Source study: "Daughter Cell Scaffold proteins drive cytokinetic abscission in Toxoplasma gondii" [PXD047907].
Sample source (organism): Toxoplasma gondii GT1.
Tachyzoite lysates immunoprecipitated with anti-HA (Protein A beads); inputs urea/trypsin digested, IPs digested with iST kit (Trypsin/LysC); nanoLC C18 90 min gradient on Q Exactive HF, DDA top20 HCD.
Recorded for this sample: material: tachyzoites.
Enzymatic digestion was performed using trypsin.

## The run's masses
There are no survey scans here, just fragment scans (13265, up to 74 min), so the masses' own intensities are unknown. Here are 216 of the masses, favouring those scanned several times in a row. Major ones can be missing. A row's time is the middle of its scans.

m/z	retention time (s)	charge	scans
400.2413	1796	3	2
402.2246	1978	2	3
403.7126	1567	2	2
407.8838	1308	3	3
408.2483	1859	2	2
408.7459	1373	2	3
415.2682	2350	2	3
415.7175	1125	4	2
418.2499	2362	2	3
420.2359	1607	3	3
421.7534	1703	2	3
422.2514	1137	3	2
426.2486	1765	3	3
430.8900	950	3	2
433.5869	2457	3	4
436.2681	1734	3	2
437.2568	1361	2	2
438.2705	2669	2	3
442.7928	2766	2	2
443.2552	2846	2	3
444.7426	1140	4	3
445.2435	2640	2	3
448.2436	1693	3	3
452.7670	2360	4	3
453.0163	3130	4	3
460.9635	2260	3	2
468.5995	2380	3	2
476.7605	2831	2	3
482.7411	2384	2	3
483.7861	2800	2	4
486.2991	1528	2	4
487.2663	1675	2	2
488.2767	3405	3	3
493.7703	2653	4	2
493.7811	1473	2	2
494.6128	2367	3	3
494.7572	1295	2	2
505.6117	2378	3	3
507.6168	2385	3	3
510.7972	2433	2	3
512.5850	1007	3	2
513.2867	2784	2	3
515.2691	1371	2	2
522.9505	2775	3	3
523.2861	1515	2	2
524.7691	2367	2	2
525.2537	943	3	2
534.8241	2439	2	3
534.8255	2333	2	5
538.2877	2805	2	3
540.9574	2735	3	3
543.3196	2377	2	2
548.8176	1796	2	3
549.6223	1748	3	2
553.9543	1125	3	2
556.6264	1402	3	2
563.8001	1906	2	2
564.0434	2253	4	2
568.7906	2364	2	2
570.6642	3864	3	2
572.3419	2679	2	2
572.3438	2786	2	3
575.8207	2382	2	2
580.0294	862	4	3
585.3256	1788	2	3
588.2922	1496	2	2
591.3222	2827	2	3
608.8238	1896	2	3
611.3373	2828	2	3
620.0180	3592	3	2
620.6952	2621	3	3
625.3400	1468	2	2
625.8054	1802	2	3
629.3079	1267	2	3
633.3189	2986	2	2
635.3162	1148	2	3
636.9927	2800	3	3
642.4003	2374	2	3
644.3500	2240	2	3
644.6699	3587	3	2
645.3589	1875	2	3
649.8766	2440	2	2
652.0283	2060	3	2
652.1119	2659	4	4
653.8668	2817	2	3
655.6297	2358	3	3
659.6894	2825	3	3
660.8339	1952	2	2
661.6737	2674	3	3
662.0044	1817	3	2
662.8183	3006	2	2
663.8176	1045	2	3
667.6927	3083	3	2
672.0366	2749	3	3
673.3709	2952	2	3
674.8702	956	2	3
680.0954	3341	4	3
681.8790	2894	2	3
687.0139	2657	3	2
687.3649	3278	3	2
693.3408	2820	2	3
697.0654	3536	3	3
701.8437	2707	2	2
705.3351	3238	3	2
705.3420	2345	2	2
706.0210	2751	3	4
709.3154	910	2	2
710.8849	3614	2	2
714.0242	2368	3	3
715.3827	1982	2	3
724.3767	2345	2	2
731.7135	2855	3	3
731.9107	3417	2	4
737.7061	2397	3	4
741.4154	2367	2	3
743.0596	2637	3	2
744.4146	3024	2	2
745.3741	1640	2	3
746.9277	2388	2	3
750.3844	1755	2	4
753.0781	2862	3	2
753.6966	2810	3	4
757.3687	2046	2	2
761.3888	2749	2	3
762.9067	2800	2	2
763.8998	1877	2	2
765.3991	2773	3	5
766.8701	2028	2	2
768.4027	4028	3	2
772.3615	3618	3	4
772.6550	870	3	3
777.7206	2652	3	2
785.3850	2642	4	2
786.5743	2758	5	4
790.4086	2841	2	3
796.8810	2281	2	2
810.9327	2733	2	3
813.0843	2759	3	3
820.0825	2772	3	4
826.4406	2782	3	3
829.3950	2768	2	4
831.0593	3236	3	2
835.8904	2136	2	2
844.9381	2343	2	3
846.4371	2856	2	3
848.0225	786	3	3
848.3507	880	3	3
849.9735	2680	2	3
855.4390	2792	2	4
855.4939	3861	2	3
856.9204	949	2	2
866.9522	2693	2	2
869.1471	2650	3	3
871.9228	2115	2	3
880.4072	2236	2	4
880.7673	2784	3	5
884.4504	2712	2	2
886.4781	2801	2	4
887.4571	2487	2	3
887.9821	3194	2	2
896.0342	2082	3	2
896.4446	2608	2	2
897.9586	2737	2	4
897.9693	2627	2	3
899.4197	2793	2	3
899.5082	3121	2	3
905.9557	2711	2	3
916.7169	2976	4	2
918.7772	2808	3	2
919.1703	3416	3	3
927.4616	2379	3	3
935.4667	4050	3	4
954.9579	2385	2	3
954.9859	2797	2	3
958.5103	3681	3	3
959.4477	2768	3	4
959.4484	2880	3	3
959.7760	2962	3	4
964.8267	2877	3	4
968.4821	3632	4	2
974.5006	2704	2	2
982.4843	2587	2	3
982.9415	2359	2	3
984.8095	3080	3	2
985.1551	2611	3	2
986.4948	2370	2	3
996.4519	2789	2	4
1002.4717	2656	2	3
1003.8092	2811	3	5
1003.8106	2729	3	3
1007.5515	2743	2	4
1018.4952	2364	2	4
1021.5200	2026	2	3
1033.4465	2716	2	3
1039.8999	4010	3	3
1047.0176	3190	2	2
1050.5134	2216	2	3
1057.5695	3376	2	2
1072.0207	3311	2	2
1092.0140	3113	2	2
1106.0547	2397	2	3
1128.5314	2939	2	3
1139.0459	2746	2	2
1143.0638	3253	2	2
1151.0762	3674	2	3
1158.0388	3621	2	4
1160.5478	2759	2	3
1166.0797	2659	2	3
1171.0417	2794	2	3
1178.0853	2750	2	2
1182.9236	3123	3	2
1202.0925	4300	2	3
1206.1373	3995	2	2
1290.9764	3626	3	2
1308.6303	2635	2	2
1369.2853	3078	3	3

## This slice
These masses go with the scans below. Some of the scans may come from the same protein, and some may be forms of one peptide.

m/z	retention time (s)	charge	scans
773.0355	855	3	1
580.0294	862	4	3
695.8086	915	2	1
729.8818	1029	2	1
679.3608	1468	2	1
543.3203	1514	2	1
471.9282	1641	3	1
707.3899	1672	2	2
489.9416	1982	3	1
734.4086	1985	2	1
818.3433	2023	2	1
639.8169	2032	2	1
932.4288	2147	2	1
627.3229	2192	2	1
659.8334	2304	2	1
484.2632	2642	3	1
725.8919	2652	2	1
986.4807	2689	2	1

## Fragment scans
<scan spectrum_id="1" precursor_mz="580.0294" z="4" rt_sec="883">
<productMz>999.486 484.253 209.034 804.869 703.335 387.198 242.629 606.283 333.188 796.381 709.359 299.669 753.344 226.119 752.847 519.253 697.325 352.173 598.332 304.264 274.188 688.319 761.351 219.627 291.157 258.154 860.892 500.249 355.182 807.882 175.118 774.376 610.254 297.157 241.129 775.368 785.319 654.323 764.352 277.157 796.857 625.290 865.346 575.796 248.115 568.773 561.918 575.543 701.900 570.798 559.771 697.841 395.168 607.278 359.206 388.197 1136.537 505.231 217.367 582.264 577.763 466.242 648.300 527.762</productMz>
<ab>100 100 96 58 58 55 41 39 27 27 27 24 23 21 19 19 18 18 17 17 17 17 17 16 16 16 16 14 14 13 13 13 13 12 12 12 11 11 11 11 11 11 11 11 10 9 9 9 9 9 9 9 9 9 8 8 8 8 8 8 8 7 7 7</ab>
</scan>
Sequence: TREPPQSQEQHPQAPSGEGTR
Posterior probability: 0.99
Fragment ions:
  175.118 y1
  226.119 int(PQ)
  241.129 b2-NH3
  242.629 b4++
  258.154 b2
  291.157 b5++
  297.157 int(PQA)
  333.188 y3
  352.173 y7++
  355.182 b6++
  359.206 a3
  387.198 b3
  395.168 int(EQH)
  466.242 b4-H2O
  484.253 b4
  500.249 y10++
  519.253 y5
  559.771 y11-H2O++
  568.773 y11++
  606.283 y6
  688.319 y13-H2O++
  697.325 y13++
  703.335 y7
  709.359 b6
  752.847 y14-NH3++
  753.344 y14-NH3++ M+1
  761.351 y14++
  774.376 y8
  796.381 b7
  804.869 y15++
  807.882 b14++
  999.486 y10
  1136.537 y11

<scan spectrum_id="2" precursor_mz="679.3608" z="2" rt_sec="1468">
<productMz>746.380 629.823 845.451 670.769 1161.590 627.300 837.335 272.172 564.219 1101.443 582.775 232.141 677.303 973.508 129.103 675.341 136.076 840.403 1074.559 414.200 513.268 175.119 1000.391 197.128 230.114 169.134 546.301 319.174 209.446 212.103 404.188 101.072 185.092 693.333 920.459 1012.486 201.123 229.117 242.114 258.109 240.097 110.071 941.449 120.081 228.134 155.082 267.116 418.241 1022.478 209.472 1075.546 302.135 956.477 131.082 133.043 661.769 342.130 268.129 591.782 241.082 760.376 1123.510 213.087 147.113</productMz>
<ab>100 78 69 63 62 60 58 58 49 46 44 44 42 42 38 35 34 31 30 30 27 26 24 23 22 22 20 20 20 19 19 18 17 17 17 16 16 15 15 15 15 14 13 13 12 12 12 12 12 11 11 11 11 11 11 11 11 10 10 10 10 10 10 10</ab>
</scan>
Sequence: VPSTQVAEQVSGR
Posterior probability: 0.99
Fragment ions:
  101.072 imm. Q
  169.134 a2
  175.119 y1
  197.128 b2
  232.141 y2
  319.174 y3
  414.200 int(PSTQ)
  418.241 y4
  513.268 b5
  546.301 y5
  629.823 y12++
  675.341 y6
  746.380 y7
  845.451 y8
  956.477 y9-NH3
  973.508 y9
  1074.559 y10
  1161.590 y11

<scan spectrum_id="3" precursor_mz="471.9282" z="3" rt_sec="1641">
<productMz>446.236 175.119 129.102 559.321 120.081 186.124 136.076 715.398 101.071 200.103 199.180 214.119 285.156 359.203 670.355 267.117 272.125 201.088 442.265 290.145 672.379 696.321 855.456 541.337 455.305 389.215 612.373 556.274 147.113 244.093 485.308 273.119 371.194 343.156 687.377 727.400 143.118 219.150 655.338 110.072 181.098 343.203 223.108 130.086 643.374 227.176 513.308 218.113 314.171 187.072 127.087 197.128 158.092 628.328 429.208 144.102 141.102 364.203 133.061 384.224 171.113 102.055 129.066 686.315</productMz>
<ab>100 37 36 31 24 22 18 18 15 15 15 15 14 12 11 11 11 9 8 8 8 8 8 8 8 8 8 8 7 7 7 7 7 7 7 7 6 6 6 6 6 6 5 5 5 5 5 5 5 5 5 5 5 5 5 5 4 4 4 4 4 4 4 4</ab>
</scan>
Sequence: VKDVVADQLGVDR
Posterior probability: 0.98
Fragment ions:
  101.071 imm. Q
  158.092 y1-NH3
  175.119 y1
  272.125 int(GVD)
  273.119 y2-NH3
  290.145 y2
  314.171 int(DVV)
  343.203 b3
  364.203 b7++
  389.215 y3
  429.208 y4-NH3
  442.265 b4
  446.236 y4
  541.337 b5
  559.321 y5
  612.373 b6
  670.355 y6-NH3
  687.377 y6
  727.400 b7
  855.456 b8

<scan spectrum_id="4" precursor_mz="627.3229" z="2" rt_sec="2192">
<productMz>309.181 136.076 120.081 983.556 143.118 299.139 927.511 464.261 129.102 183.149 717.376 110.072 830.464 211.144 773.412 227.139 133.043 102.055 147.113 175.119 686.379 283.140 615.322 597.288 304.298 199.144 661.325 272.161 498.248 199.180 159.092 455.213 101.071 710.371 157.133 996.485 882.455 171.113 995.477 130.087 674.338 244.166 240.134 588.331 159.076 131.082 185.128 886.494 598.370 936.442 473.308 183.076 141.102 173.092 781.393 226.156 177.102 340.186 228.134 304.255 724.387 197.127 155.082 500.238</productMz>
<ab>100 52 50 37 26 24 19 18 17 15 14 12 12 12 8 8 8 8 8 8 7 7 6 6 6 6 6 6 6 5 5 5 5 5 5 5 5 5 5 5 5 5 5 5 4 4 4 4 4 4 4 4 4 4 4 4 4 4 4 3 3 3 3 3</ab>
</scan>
Sequence: YYPLEDAALAK
Posterior probability: 0.99
Fragment ions:
  102.055 imm. E
  129.102 y1-H2O
  130.087 y1-NH3
  136.076 imm. Y
  147.113 y1
  299.139 a2
  340.186 int(PLE)
  455.213 int(PLED)
  464.261 y9++
  473.308 y5
  588.331 y6
  597.288 int(PLEDAA)
  717.376 y7
  830.464 y8
  927.511 y9

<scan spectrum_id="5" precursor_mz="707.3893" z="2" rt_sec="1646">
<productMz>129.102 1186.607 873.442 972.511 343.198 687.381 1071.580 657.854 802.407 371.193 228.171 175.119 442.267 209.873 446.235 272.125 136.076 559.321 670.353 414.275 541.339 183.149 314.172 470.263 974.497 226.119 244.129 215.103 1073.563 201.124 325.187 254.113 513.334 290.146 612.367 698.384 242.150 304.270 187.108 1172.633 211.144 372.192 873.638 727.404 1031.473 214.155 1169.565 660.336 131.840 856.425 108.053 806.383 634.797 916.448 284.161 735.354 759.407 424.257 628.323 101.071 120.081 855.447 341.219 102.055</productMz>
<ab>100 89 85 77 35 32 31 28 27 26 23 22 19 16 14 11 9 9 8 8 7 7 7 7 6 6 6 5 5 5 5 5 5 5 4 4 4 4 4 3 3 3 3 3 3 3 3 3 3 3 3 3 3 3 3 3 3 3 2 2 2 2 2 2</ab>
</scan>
Same neutral mass as scan 3, in a different charge state and at about the same time. The peaks in common include that scan's b5, b6, b7, y1, y2, y4, y5 and y6.
Sequence: VKDVVADQLGVDR
Posterior probability: 0.99
Fragment ions:
  101.071 imm. Q
  175.119 y1
  187.108 int(DV-CO)
  211.144 b2-NH3
  214.155 int(QL-CO)
  215.103 int(DV)
  228.171 b2
  242.150 int(QL)
  244.129 int(KD)
  272.125 int(GVD)
  290.146 y2
  314.172 int(DVV)
  325.187 b3-H2O
  343.198 b3
  372.192 y3-NH3
  414.275 a4
  424.257 b4-H2O
  442.267 b4
  446.235 y4
  541.339 b5
  559.321 y5
  612.367 b6
  657.854 y12++
  670.353 y6-NH3
  687.381 y6
  698.384 p-H2O++
  727.404 b7
  802.407 y7
  873.442 y8
  972.511 y9
  1071.580 y10
  1186.607 y11

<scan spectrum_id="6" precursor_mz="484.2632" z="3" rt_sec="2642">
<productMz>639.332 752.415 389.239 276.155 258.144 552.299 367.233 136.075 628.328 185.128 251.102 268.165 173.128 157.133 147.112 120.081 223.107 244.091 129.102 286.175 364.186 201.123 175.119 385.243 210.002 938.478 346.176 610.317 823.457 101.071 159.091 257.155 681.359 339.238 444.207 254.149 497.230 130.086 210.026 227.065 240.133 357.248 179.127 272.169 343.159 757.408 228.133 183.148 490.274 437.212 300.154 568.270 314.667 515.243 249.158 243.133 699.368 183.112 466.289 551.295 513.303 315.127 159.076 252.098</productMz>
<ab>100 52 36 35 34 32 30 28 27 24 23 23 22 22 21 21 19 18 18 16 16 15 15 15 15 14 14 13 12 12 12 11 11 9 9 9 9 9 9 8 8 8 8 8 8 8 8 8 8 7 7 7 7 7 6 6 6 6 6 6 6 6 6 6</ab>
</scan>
Sequence: IATVQDALSYIEK
Posterior probability: 0.99
Fragment ions:
  101.071 imm. Q
  129.102 y1-H2O
  130.086 y1-NH3
  136.075 imm. Y
  147.112 y1
  157.133 a2
  173.128 int(TV-CO)
  183.112 int(TV-H2O)
  185.128 b2
  201.123 int(TV)
  223.107 int(SY-CO)
  228.133 int(VQ)
  243.133 int(IE)
  244.091 int(QD)
  251.102 int(SY)
  258.144 y2-H2O
  268.165 b3-H2O
  276.155 y2
  286.175 b3
  300.154 int(DAL)
  315.127 int(QDA)
  343.159 int(VQD)
  346.176 int(LSY-H2O)
  357.248 a4
  364.186 int(LSY)
  367.233 b4-H2O
  385.243 b4
  389.239 y3
  444.207 int(TVQD)
  513.303 b5
  552.299 y4
  610.317 b6-H2O
  628.328 b6
  639.332 y5
  681.359 b7-H2O
  699.368 b7
  752.415 y6
  823.457 y7
  938.478 y8

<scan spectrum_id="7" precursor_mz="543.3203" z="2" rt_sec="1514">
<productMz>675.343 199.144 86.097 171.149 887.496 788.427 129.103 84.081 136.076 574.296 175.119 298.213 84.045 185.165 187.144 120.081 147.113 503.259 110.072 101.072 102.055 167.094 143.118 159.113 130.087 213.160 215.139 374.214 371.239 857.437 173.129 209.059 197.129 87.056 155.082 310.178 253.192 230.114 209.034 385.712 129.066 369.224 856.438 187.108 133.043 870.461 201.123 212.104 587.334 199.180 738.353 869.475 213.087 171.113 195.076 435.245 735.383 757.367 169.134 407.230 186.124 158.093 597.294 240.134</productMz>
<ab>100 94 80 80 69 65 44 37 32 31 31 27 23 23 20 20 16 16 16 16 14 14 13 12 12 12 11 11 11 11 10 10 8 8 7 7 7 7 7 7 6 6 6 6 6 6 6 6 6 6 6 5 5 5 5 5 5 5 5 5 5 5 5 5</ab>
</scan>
Sequence: VVVLTAEQAR
Posterior probability: 0.99
Fragment ions:
  84.045 imm. E-H2O
  86.097 imm. L/I
  101.072 imm. Q
  102.055 imm. E
  158.093 y1-NH3
  171.149 a2
  175.119 y1
  185.165 int(VL-CO)
  187.144 int(LT-CO)
  197.129 int(LT-H2O)
  199.144 b2
  213.160 int(VL)
  215.139 int(LT)
  298.213 b3
  374.214 y3
  385.712 y7-H2O++
  435.245 y8-H2O++
  503.259 y4
  574.296 y5
  675.343 y6
  788.427 y7
  887.496 y8

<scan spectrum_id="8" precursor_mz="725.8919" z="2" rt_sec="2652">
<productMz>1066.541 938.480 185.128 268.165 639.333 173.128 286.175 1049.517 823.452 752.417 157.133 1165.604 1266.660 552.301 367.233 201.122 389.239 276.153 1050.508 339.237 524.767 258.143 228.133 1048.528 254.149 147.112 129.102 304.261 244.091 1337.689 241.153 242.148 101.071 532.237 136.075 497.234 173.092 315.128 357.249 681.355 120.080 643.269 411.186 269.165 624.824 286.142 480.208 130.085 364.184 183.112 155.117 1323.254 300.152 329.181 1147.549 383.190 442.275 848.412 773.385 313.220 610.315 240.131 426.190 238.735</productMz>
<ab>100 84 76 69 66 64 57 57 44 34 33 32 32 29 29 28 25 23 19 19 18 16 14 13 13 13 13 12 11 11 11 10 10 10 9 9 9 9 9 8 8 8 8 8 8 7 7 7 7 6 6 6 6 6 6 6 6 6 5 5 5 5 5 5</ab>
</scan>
The same neutral mass as scan 6, in a different charge state and at about the same time. The peaks in common include that scan's y1, y2, y3, y4, y5, y6, y7 and y8.
Sequence: IATVQDALSYIEK
Posterior probability: 0.99
Fragment ions:
  101.071 imm. Q
  129.102 y1-H2O
  130.085 y1-NH3
  136.075 imm. Y
  147.112 y1
  157.133 a2
  173.092 int(AT)
  173.128 int(TV-CO)
  183.112 int(TV-H2O)
  185.128 b2
  201.122 int(TV)
  228.133 int(VQ)
  244.091 int(QD)
  258.143 y2-H2O
  268.165 b3-H2O
  276.153 y2
  286.175 b3
  300.152 int(DAL)
  315.128 int(QDA)
  329.181 int(TVQ)
  364.184 int(LSY)
  367.233 b4-H2O
  389.239 y3
  524.767 y9-H2O++
  552.301 y4
  610.315 b6-H2O
  624.824 y11-H2O++
  639.333 y5
  681.355 b7-H2O
  752.417 y6
  823.452 y7
  938.480 y8
  1048.528 y9-H2O
  1049.517 y9-NH3
  1066.541 y9
  1165.604 y10
  1266.660 y11
  1337.689 y12

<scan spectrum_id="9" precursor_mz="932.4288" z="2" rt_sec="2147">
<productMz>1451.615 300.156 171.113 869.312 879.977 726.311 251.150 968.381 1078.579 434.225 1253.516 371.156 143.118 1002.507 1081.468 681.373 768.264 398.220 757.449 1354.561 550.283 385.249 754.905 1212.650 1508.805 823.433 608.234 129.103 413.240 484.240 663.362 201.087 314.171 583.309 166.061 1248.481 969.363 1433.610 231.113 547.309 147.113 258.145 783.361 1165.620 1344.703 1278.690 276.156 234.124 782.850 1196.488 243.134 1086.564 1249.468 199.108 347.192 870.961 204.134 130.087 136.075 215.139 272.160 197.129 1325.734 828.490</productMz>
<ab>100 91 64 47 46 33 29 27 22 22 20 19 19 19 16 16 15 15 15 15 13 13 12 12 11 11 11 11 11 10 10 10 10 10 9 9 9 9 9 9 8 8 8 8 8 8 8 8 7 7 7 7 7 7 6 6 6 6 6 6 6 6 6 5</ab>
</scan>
Sequence: VAELPTGDIVTC[Carbamidomethyl]C[Carbamidomethyl]EDGK
Posterior probability: 0.99
Fragment ions:
  129.103 y1-H2O
  130.087 y1-NH3
  143.118 a2
  147.113 y1
  171.113 b2
  199.108 int(PT)
  201.087 int(AE)
  204.134 y2
  215.139 int(EL-CO)
  243.134 int(EL)
  272.160 a3
  300.156 b3
  314.171 int(AEL)
  371.156 int(PTGD)
  413.240 b4
  484.240 int(PTGDI)
  583.309 int(PTGDIV)
  608.234 y5
  726.311 y13++
  768.264 y6
  782.850 y14++
  869.312 y7
  968.381 y8
  1078.579 b11-H2O
  1081.468 y9
  1196.488 y10
  1253.516 y11
  1354.561 y12
  1433.610 y13-H2O
  1451.615 y13

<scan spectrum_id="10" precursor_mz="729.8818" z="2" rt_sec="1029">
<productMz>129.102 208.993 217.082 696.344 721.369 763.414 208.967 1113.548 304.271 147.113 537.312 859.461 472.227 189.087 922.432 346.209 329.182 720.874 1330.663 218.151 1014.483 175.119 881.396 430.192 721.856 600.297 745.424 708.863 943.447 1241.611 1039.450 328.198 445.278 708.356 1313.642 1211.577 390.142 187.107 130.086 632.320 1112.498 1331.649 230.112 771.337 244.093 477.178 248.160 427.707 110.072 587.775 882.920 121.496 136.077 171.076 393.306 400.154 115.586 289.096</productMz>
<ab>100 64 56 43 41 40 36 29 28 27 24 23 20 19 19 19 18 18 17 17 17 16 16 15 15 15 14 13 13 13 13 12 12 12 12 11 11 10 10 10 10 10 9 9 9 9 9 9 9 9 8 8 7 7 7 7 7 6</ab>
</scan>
Sequence: KGEDAVNSAAAVQAK
Posterior probability: 0.99
Fragment ions:
  129.102 y1-H2O
  130.086 y1-NH3
  147.113 y1
  218.151 y2
  230.112 int(SAA)
  328.198 y3-H2O
  329.182 y3-NH3
  346.209 y3
  427.707 b9-H2O++
  430.192 b4
  445.278 y4
  472.227 b10++
  600.297 b6
  720.874 p-H2O++
  721.369 p-NH3++
  745.424 y8
  859.461 y9
  943.447 b10
  1014.483 b11
  1113.548 b12
  1241.611 b13
  1313.642 y14-NH3
  1330.663 y14

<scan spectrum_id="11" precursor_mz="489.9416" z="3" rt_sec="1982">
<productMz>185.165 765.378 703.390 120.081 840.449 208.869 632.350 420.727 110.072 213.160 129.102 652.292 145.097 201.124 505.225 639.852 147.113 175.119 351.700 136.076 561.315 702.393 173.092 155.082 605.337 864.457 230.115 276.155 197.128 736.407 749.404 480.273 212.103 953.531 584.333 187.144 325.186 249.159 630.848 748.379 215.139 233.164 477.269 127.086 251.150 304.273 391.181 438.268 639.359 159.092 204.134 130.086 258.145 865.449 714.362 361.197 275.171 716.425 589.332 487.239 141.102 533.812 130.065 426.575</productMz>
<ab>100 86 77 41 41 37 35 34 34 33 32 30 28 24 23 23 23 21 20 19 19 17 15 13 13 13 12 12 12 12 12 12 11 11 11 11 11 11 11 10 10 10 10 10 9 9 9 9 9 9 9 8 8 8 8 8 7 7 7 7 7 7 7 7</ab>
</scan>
Sequence: ATQTLLHAATVWR
Posterior probability: 0.99
Fragment ions:
  110.072 imm. H
  145.097 a2
  155.082 b2-H2O
  159.092 imm. W
  173.092 b2
  175.119 y1
  361.197 y2
  420.727 y7++
  477.269 y8++
  533.812 y9++
  561.315 y4
  584.333 y10++
  632.350 y5
  639.359 y11-H2O++
  639.852 y11-NH3++
  703.390 y6
  840.449 y7
  953.531 y8

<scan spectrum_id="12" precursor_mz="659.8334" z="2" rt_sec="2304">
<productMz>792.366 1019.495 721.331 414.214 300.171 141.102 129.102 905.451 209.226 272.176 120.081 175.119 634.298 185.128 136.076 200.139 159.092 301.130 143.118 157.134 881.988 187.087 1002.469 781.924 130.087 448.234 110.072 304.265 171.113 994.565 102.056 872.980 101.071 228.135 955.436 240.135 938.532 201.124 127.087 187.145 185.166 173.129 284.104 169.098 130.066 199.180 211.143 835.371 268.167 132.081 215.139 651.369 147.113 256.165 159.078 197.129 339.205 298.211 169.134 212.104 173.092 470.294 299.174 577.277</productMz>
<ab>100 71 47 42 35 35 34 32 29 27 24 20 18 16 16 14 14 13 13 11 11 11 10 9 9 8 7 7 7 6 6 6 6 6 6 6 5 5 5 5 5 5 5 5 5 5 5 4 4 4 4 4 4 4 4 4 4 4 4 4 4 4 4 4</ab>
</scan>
Sequence: LWNIASGEC[Carbamidomethyl]LR
Posterior probability: 0.99
Fragment ions:
  102.056 imm. E
  157.134 int(IA-CO)
  159.078 int(AS)
  159.092 imm. W
  175.119 y1
  185.128 int(IA)
  200.139 int(NI-CO)
  228.135 int(NI)
  272.176 a2
  299.174 int(NIA)
  300.171 b2
  301.130 int(WN)
  414.214 b3
  448.234 y3
  577.277 y4
  634.298 y5
  721.331 y6
  792.366 y7
  905.451 y8
  1002.469 y9-NH3
  1019.495 y9

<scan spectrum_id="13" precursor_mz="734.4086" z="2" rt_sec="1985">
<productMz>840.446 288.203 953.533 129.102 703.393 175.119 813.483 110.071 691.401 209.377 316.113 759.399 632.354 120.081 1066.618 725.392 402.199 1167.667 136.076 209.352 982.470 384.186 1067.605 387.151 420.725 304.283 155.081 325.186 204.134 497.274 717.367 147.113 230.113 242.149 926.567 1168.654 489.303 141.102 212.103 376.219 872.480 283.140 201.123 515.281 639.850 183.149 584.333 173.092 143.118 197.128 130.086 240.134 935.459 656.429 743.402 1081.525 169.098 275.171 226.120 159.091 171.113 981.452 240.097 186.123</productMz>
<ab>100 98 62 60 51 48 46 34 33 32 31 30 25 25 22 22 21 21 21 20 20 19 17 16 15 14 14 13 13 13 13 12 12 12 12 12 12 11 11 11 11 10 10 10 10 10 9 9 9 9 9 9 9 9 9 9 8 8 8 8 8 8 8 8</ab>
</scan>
Same neutral mass as scan 11, in a different charge state and at about the same time. Shared peaks include scan 11's b2, y1, y5, y6, y7, y7++, y8 and y10++.
Sequence: ATQTLLHAATVWR
Posterior probability: 0.99
Fragment ions:
  110.071 imm. H
  155.081 b2-H2O
  159.091 imm. W
  173.092 b2
  175.119 y1
  201.123 int(TV)
  212.103 int(TQ-H2O)
  230.113 int(TQ)
  283.140 b3-H2O
  384.186 b4-H2O
  402.199 b4
  420.725 y7++
  497.274 b5-H2O
  515.281 b5
  584.333 y10++
  632.354 y5
  639.850 y11-NH3++
  703.393 y6
  725.392 p-H2O++
  840.446 y7
  953.533 y8
  1066.618 y9
  1167.667 y10

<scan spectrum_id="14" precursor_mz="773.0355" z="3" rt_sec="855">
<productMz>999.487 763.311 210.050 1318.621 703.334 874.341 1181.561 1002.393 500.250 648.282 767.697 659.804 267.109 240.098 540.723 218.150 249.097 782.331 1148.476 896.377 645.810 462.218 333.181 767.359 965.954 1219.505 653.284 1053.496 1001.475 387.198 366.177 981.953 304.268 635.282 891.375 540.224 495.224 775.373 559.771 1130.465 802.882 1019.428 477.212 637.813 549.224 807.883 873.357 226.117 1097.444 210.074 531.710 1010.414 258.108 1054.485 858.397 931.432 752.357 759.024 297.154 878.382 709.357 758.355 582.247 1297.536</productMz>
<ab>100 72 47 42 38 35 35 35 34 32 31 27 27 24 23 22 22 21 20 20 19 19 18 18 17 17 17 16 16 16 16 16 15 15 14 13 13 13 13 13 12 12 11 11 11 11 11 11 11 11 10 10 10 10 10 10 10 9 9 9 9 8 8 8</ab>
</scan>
Same neutral mass as scan 1, in a different charge state and at about the same time. The peaks in common include that scan's b3, b6, b14++, y7, y10 and y10++.
Sequence: TREPPQSQEQHPQAPSGEGTR
Posterior probability: 0.90
Fragment ions:
  297.154 int(PQA)
  387.198 b3
  500.250 y10++
  559.771 y11-H2O++
  659.804 b11++
  703.334 y7
  709.357 b6
  752.357 y14-H2O++
  767.359 p-NH3+++
  767.697 p-NH3+++ M+1
  807.883 b14++
  965.954 y18++
  999.487 y10
  1053.496 b9
  1181.561 b10
  1318.621 b11

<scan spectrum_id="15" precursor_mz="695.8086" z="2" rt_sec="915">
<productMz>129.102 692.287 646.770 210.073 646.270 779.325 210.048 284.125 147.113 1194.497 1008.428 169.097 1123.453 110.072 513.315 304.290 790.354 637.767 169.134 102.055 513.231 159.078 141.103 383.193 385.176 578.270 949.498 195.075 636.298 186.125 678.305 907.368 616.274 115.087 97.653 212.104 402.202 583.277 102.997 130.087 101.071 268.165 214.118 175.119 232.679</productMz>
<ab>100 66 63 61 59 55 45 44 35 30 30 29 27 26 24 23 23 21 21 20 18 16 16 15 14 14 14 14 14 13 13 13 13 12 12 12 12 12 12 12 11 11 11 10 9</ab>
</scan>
Sequence: VPADTQSPC[Carbamidomethyl]C[Carbamidomethyl]GAK
Posterior probability: 0.99
Fragment ions:
  101.071 imm. Q
  129.102 y1-H2O
  130.087 y1-NH3
  147.113 y1
  169.134 a2
  268.165 b3
  284.125 int(PAD)
  383.193 b4
  385.176 int(PADT)
  513.231 int(PADTQ)
  637.767 y12-NH3++
  646.270 y12++
  646.770 y12++ M+1
  692.287 y6
  779.325 y7
  907.368 y8
  1008.428 y9
  1123.453 y10
  1194.497 y11

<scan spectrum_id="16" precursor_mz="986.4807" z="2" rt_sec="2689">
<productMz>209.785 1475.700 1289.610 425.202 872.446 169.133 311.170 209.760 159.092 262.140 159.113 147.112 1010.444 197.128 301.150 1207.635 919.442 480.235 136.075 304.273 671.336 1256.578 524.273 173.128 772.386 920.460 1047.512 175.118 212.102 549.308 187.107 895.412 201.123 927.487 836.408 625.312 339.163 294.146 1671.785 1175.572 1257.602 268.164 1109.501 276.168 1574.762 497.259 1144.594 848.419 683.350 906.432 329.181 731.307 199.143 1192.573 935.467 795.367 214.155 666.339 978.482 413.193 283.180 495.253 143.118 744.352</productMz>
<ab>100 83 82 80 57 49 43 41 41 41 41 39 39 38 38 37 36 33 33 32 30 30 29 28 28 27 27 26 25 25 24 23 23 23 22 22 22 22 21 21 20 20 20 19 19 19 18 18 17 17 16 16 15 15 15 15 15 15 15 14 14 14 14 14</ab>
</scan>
Sequence: SVNPVWNQQFTFVYDK
Posterior probability: 0.99
Fragment ions:
  136.075 imm. Y
  147.112 y1
  159.092 imm. W
  159.113 a2
  169.133 int(PV-CO)
  187.107 b2
  197.128 int(PV)
  212.102 int(NP)
  262.140 y2
  301.150 b3
  311.170 int(VNP)
  425.202 y3
  524.273 y4
  625.312 int(PVWNQ)
  671.336 y5
  683.350 b6
  772.386 y6
  836.408 y13++
  919.442 y7
  1047.512 y8
  1175.572 y9
  1289.610 y10
  1475.700 y11
  1574.762 y12

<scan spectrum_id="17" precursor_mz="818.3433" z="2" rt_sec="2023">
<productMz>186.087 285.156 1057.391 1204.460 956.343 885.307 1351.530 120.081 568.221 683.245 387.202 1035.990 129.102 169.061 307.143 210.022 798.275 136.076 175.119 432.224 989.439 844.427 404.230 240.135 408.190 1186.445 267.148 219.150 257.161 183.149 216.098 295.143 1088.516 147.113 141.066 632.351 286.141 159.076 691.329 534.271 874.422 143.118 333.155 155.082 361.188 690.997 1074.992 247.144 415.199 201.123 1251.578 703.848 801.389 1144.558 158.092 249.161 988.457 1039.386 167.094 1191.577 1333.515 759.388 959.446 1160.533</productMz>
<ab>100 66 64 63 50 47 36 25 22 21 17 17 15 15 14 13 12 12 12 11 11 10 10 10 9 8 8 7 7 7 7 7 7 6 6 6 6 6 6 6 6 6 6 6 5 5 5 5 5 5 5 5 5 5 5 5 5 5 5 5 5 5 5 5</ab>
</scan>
Sequence: ANVFFTASDDC[Carbamidomethyl]TC[Carbamidomethyl]K
Posterior probability: 0.99
Fragment ions:
  120.081 imm. F
  129.102 y1-H2O
  141.066 int(AS-H2O)
  147.113 y1
  158.092 a2
  159.076 int(AS)
  169.061 b2-NH3
  186.087 b2
  219.150 int(VF-CO)
  247.144 int(VF)
  257.161 a3
  267.148 b3-H2O
  285.156 b3
  295.143 int(FF)
  307.143 y2
  361.188 int(NVF)
  404.230 a4
  408.190 y3
  415.199 b4-NH3
  432.224 b4
  568.221 y4
  683.245 y5
  798.275 y6
  885.307 y7
  956.343 y8
  1039.386 y9-H2O
  1057.391 y9
  1186.445 y10-H2O
  1204.460 y10
  1333.515 y11-H2O
  1351.530 y11

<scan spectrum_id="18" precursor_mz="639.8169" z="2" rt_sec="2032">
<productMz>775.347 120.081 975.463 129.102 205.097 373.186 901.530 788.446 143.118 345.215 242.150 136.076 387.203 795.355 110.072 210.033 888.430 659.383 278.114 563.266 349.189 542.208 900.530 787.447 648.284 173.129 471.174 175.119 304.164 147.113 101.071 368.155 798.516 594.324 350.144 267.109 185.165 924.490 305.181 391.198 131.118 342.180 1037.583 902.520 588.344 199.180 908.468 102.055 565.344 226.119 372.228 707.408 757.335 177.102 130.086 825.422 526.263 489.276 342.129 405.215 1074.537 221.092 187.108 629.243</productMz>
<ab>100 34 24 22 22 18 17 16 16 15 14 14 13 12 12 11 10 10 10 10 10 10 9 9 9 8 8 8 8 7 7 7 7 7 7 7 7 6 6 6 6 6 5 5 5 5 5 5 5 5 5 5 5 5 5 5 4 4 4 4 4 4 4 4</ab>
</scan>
Sequence: FGVSIPDEEASK
Posterior probability: 0.99
Fragment ions:
  102.055 imm. E
  120.081 imm. F
  129.102 y1-H2O
  130.086 y1-NH3
  147.113 y1
  177.102 a2
  205.097 b2
  304.164 b3
  305.181 y3
  342.129 int(PDE)
  373.186 b4-H2O
  391.198 b4
  471.174 int(PDEE)
  542.208 int(PDEEA)
  563.266 y5
  629.243 int(PDEEAS)
  757.335 y7-H2O
  775.347 y7
  888.430 y8
  975.463 y9
  1074.537 y10
Probable co-eluting peptide: YGGVLQAVQVSR, 2+, precursor 638.86. Ions: y1 175.119, b2 221.092, b3 278.114, y4 489.276, y5 588.344, y6 659.383, y7 787.447, y8 900.530

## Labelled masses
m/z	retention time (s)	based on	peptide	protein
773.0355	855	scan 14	TREPPQSQEQHPQAPSGEGTR	Transmembrane protein (S7UH01)
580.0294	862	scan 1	TREPPQSQEQHPQAPSGEGTR	Transmembrane protein (S7UH01)
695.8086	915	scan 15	VPADTQSPC[Carbamidomethyl]C[Carbamidomethyl]GAK	Transmembrane protein (S7UH01)
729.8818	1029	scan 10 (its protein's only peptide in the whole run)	KGEDAVNSAAAVQAK	Ribosomal L1p/L10e family protein (S7W1C1) (rests on one peptide)
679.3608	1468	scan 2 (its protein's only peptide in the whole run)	VPSTQVAEQVSGR	Dipeptidyl peptidase iv (Dpp iv) n-terminal region domain-containing protein (S7WA14) (rests on one peptide)
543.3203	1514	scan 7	VVVLTAEQAR	C2 domain-containing protein (A0A125YU55)
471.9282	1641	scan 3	VKDVVADQLGVDR	Acyl carrier protein (A0A125YUQ8)
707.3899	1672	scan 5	VKDVVADQLGVDR	Acyl carrier protein (A0A125YUQ8)
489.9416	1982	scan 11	ATQTLLHAATVWR	PUL domain-containing protein (S7UQ70)
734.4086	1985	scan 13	ATQTLLHAATVWR	PUL domain-containing protein (S7UQ70)
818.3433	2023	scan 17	ANVFFTASDDC[Carbamidomethyl]TC[Carbamidomethyl]K	PUL domain-containing protein (S7UQ70)
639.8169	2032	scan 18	FGVSIPDEEASK	Acyl carrier protein (A0A125YUQ8)
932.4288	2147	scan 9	VAELPTGDIVTC[Carbamidomethyl]C[Carbamidomethyl]EDGK	PUL domain-containing protein (S7UQ70)
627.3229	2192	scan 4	YYPLEDAALAK	C2 domain-containing protein (A0A125YU55)
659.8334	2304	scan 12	LWNIASGEC[Carbamidomethyl]LR	PUL domain-containing protein (S7UQ70)
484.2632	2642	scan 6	IATVQDALSYIEK	Acyl carrier protein (A0A125YUQ8)
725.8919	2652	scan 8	IATVQDALSYIEK	Acyl carrier protein (A0A125YUQ8)
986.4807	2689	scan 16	SVNPVWNQQFTFVYDK	C2 domain-containing protein (A0A125YU55)

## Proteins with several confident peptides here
- Scans 1, 14 and 15: 2 peptides of Transmembrane protein (TGGT1_220240, S7UH01). These scans cover residues 241-253 and 495-515 of its 526 residues.
- Scans 3, 5, 6, 8 and 18: 3 peptides of Acyl carrier protein (TGGT1_264080, A0A125YUQ8). These scans cover residues 110-122 and 153-177 of its 183 residues.
- Scans 4, 7 and 16: 3 peptides of C2 domain-containing protein (TGGT1_249870, A0A125YU55). These scans cover residues 46-61, 103-113 and 142-151 of its 381 residues.
- Scans 9, 11, 12, 13 and 17: 4 peptides of PUL domain-containing protein (TGGT1_288210, S7UQ70). These scans cover residues 157-167, 281-294 and 310-339 of its 818 residues.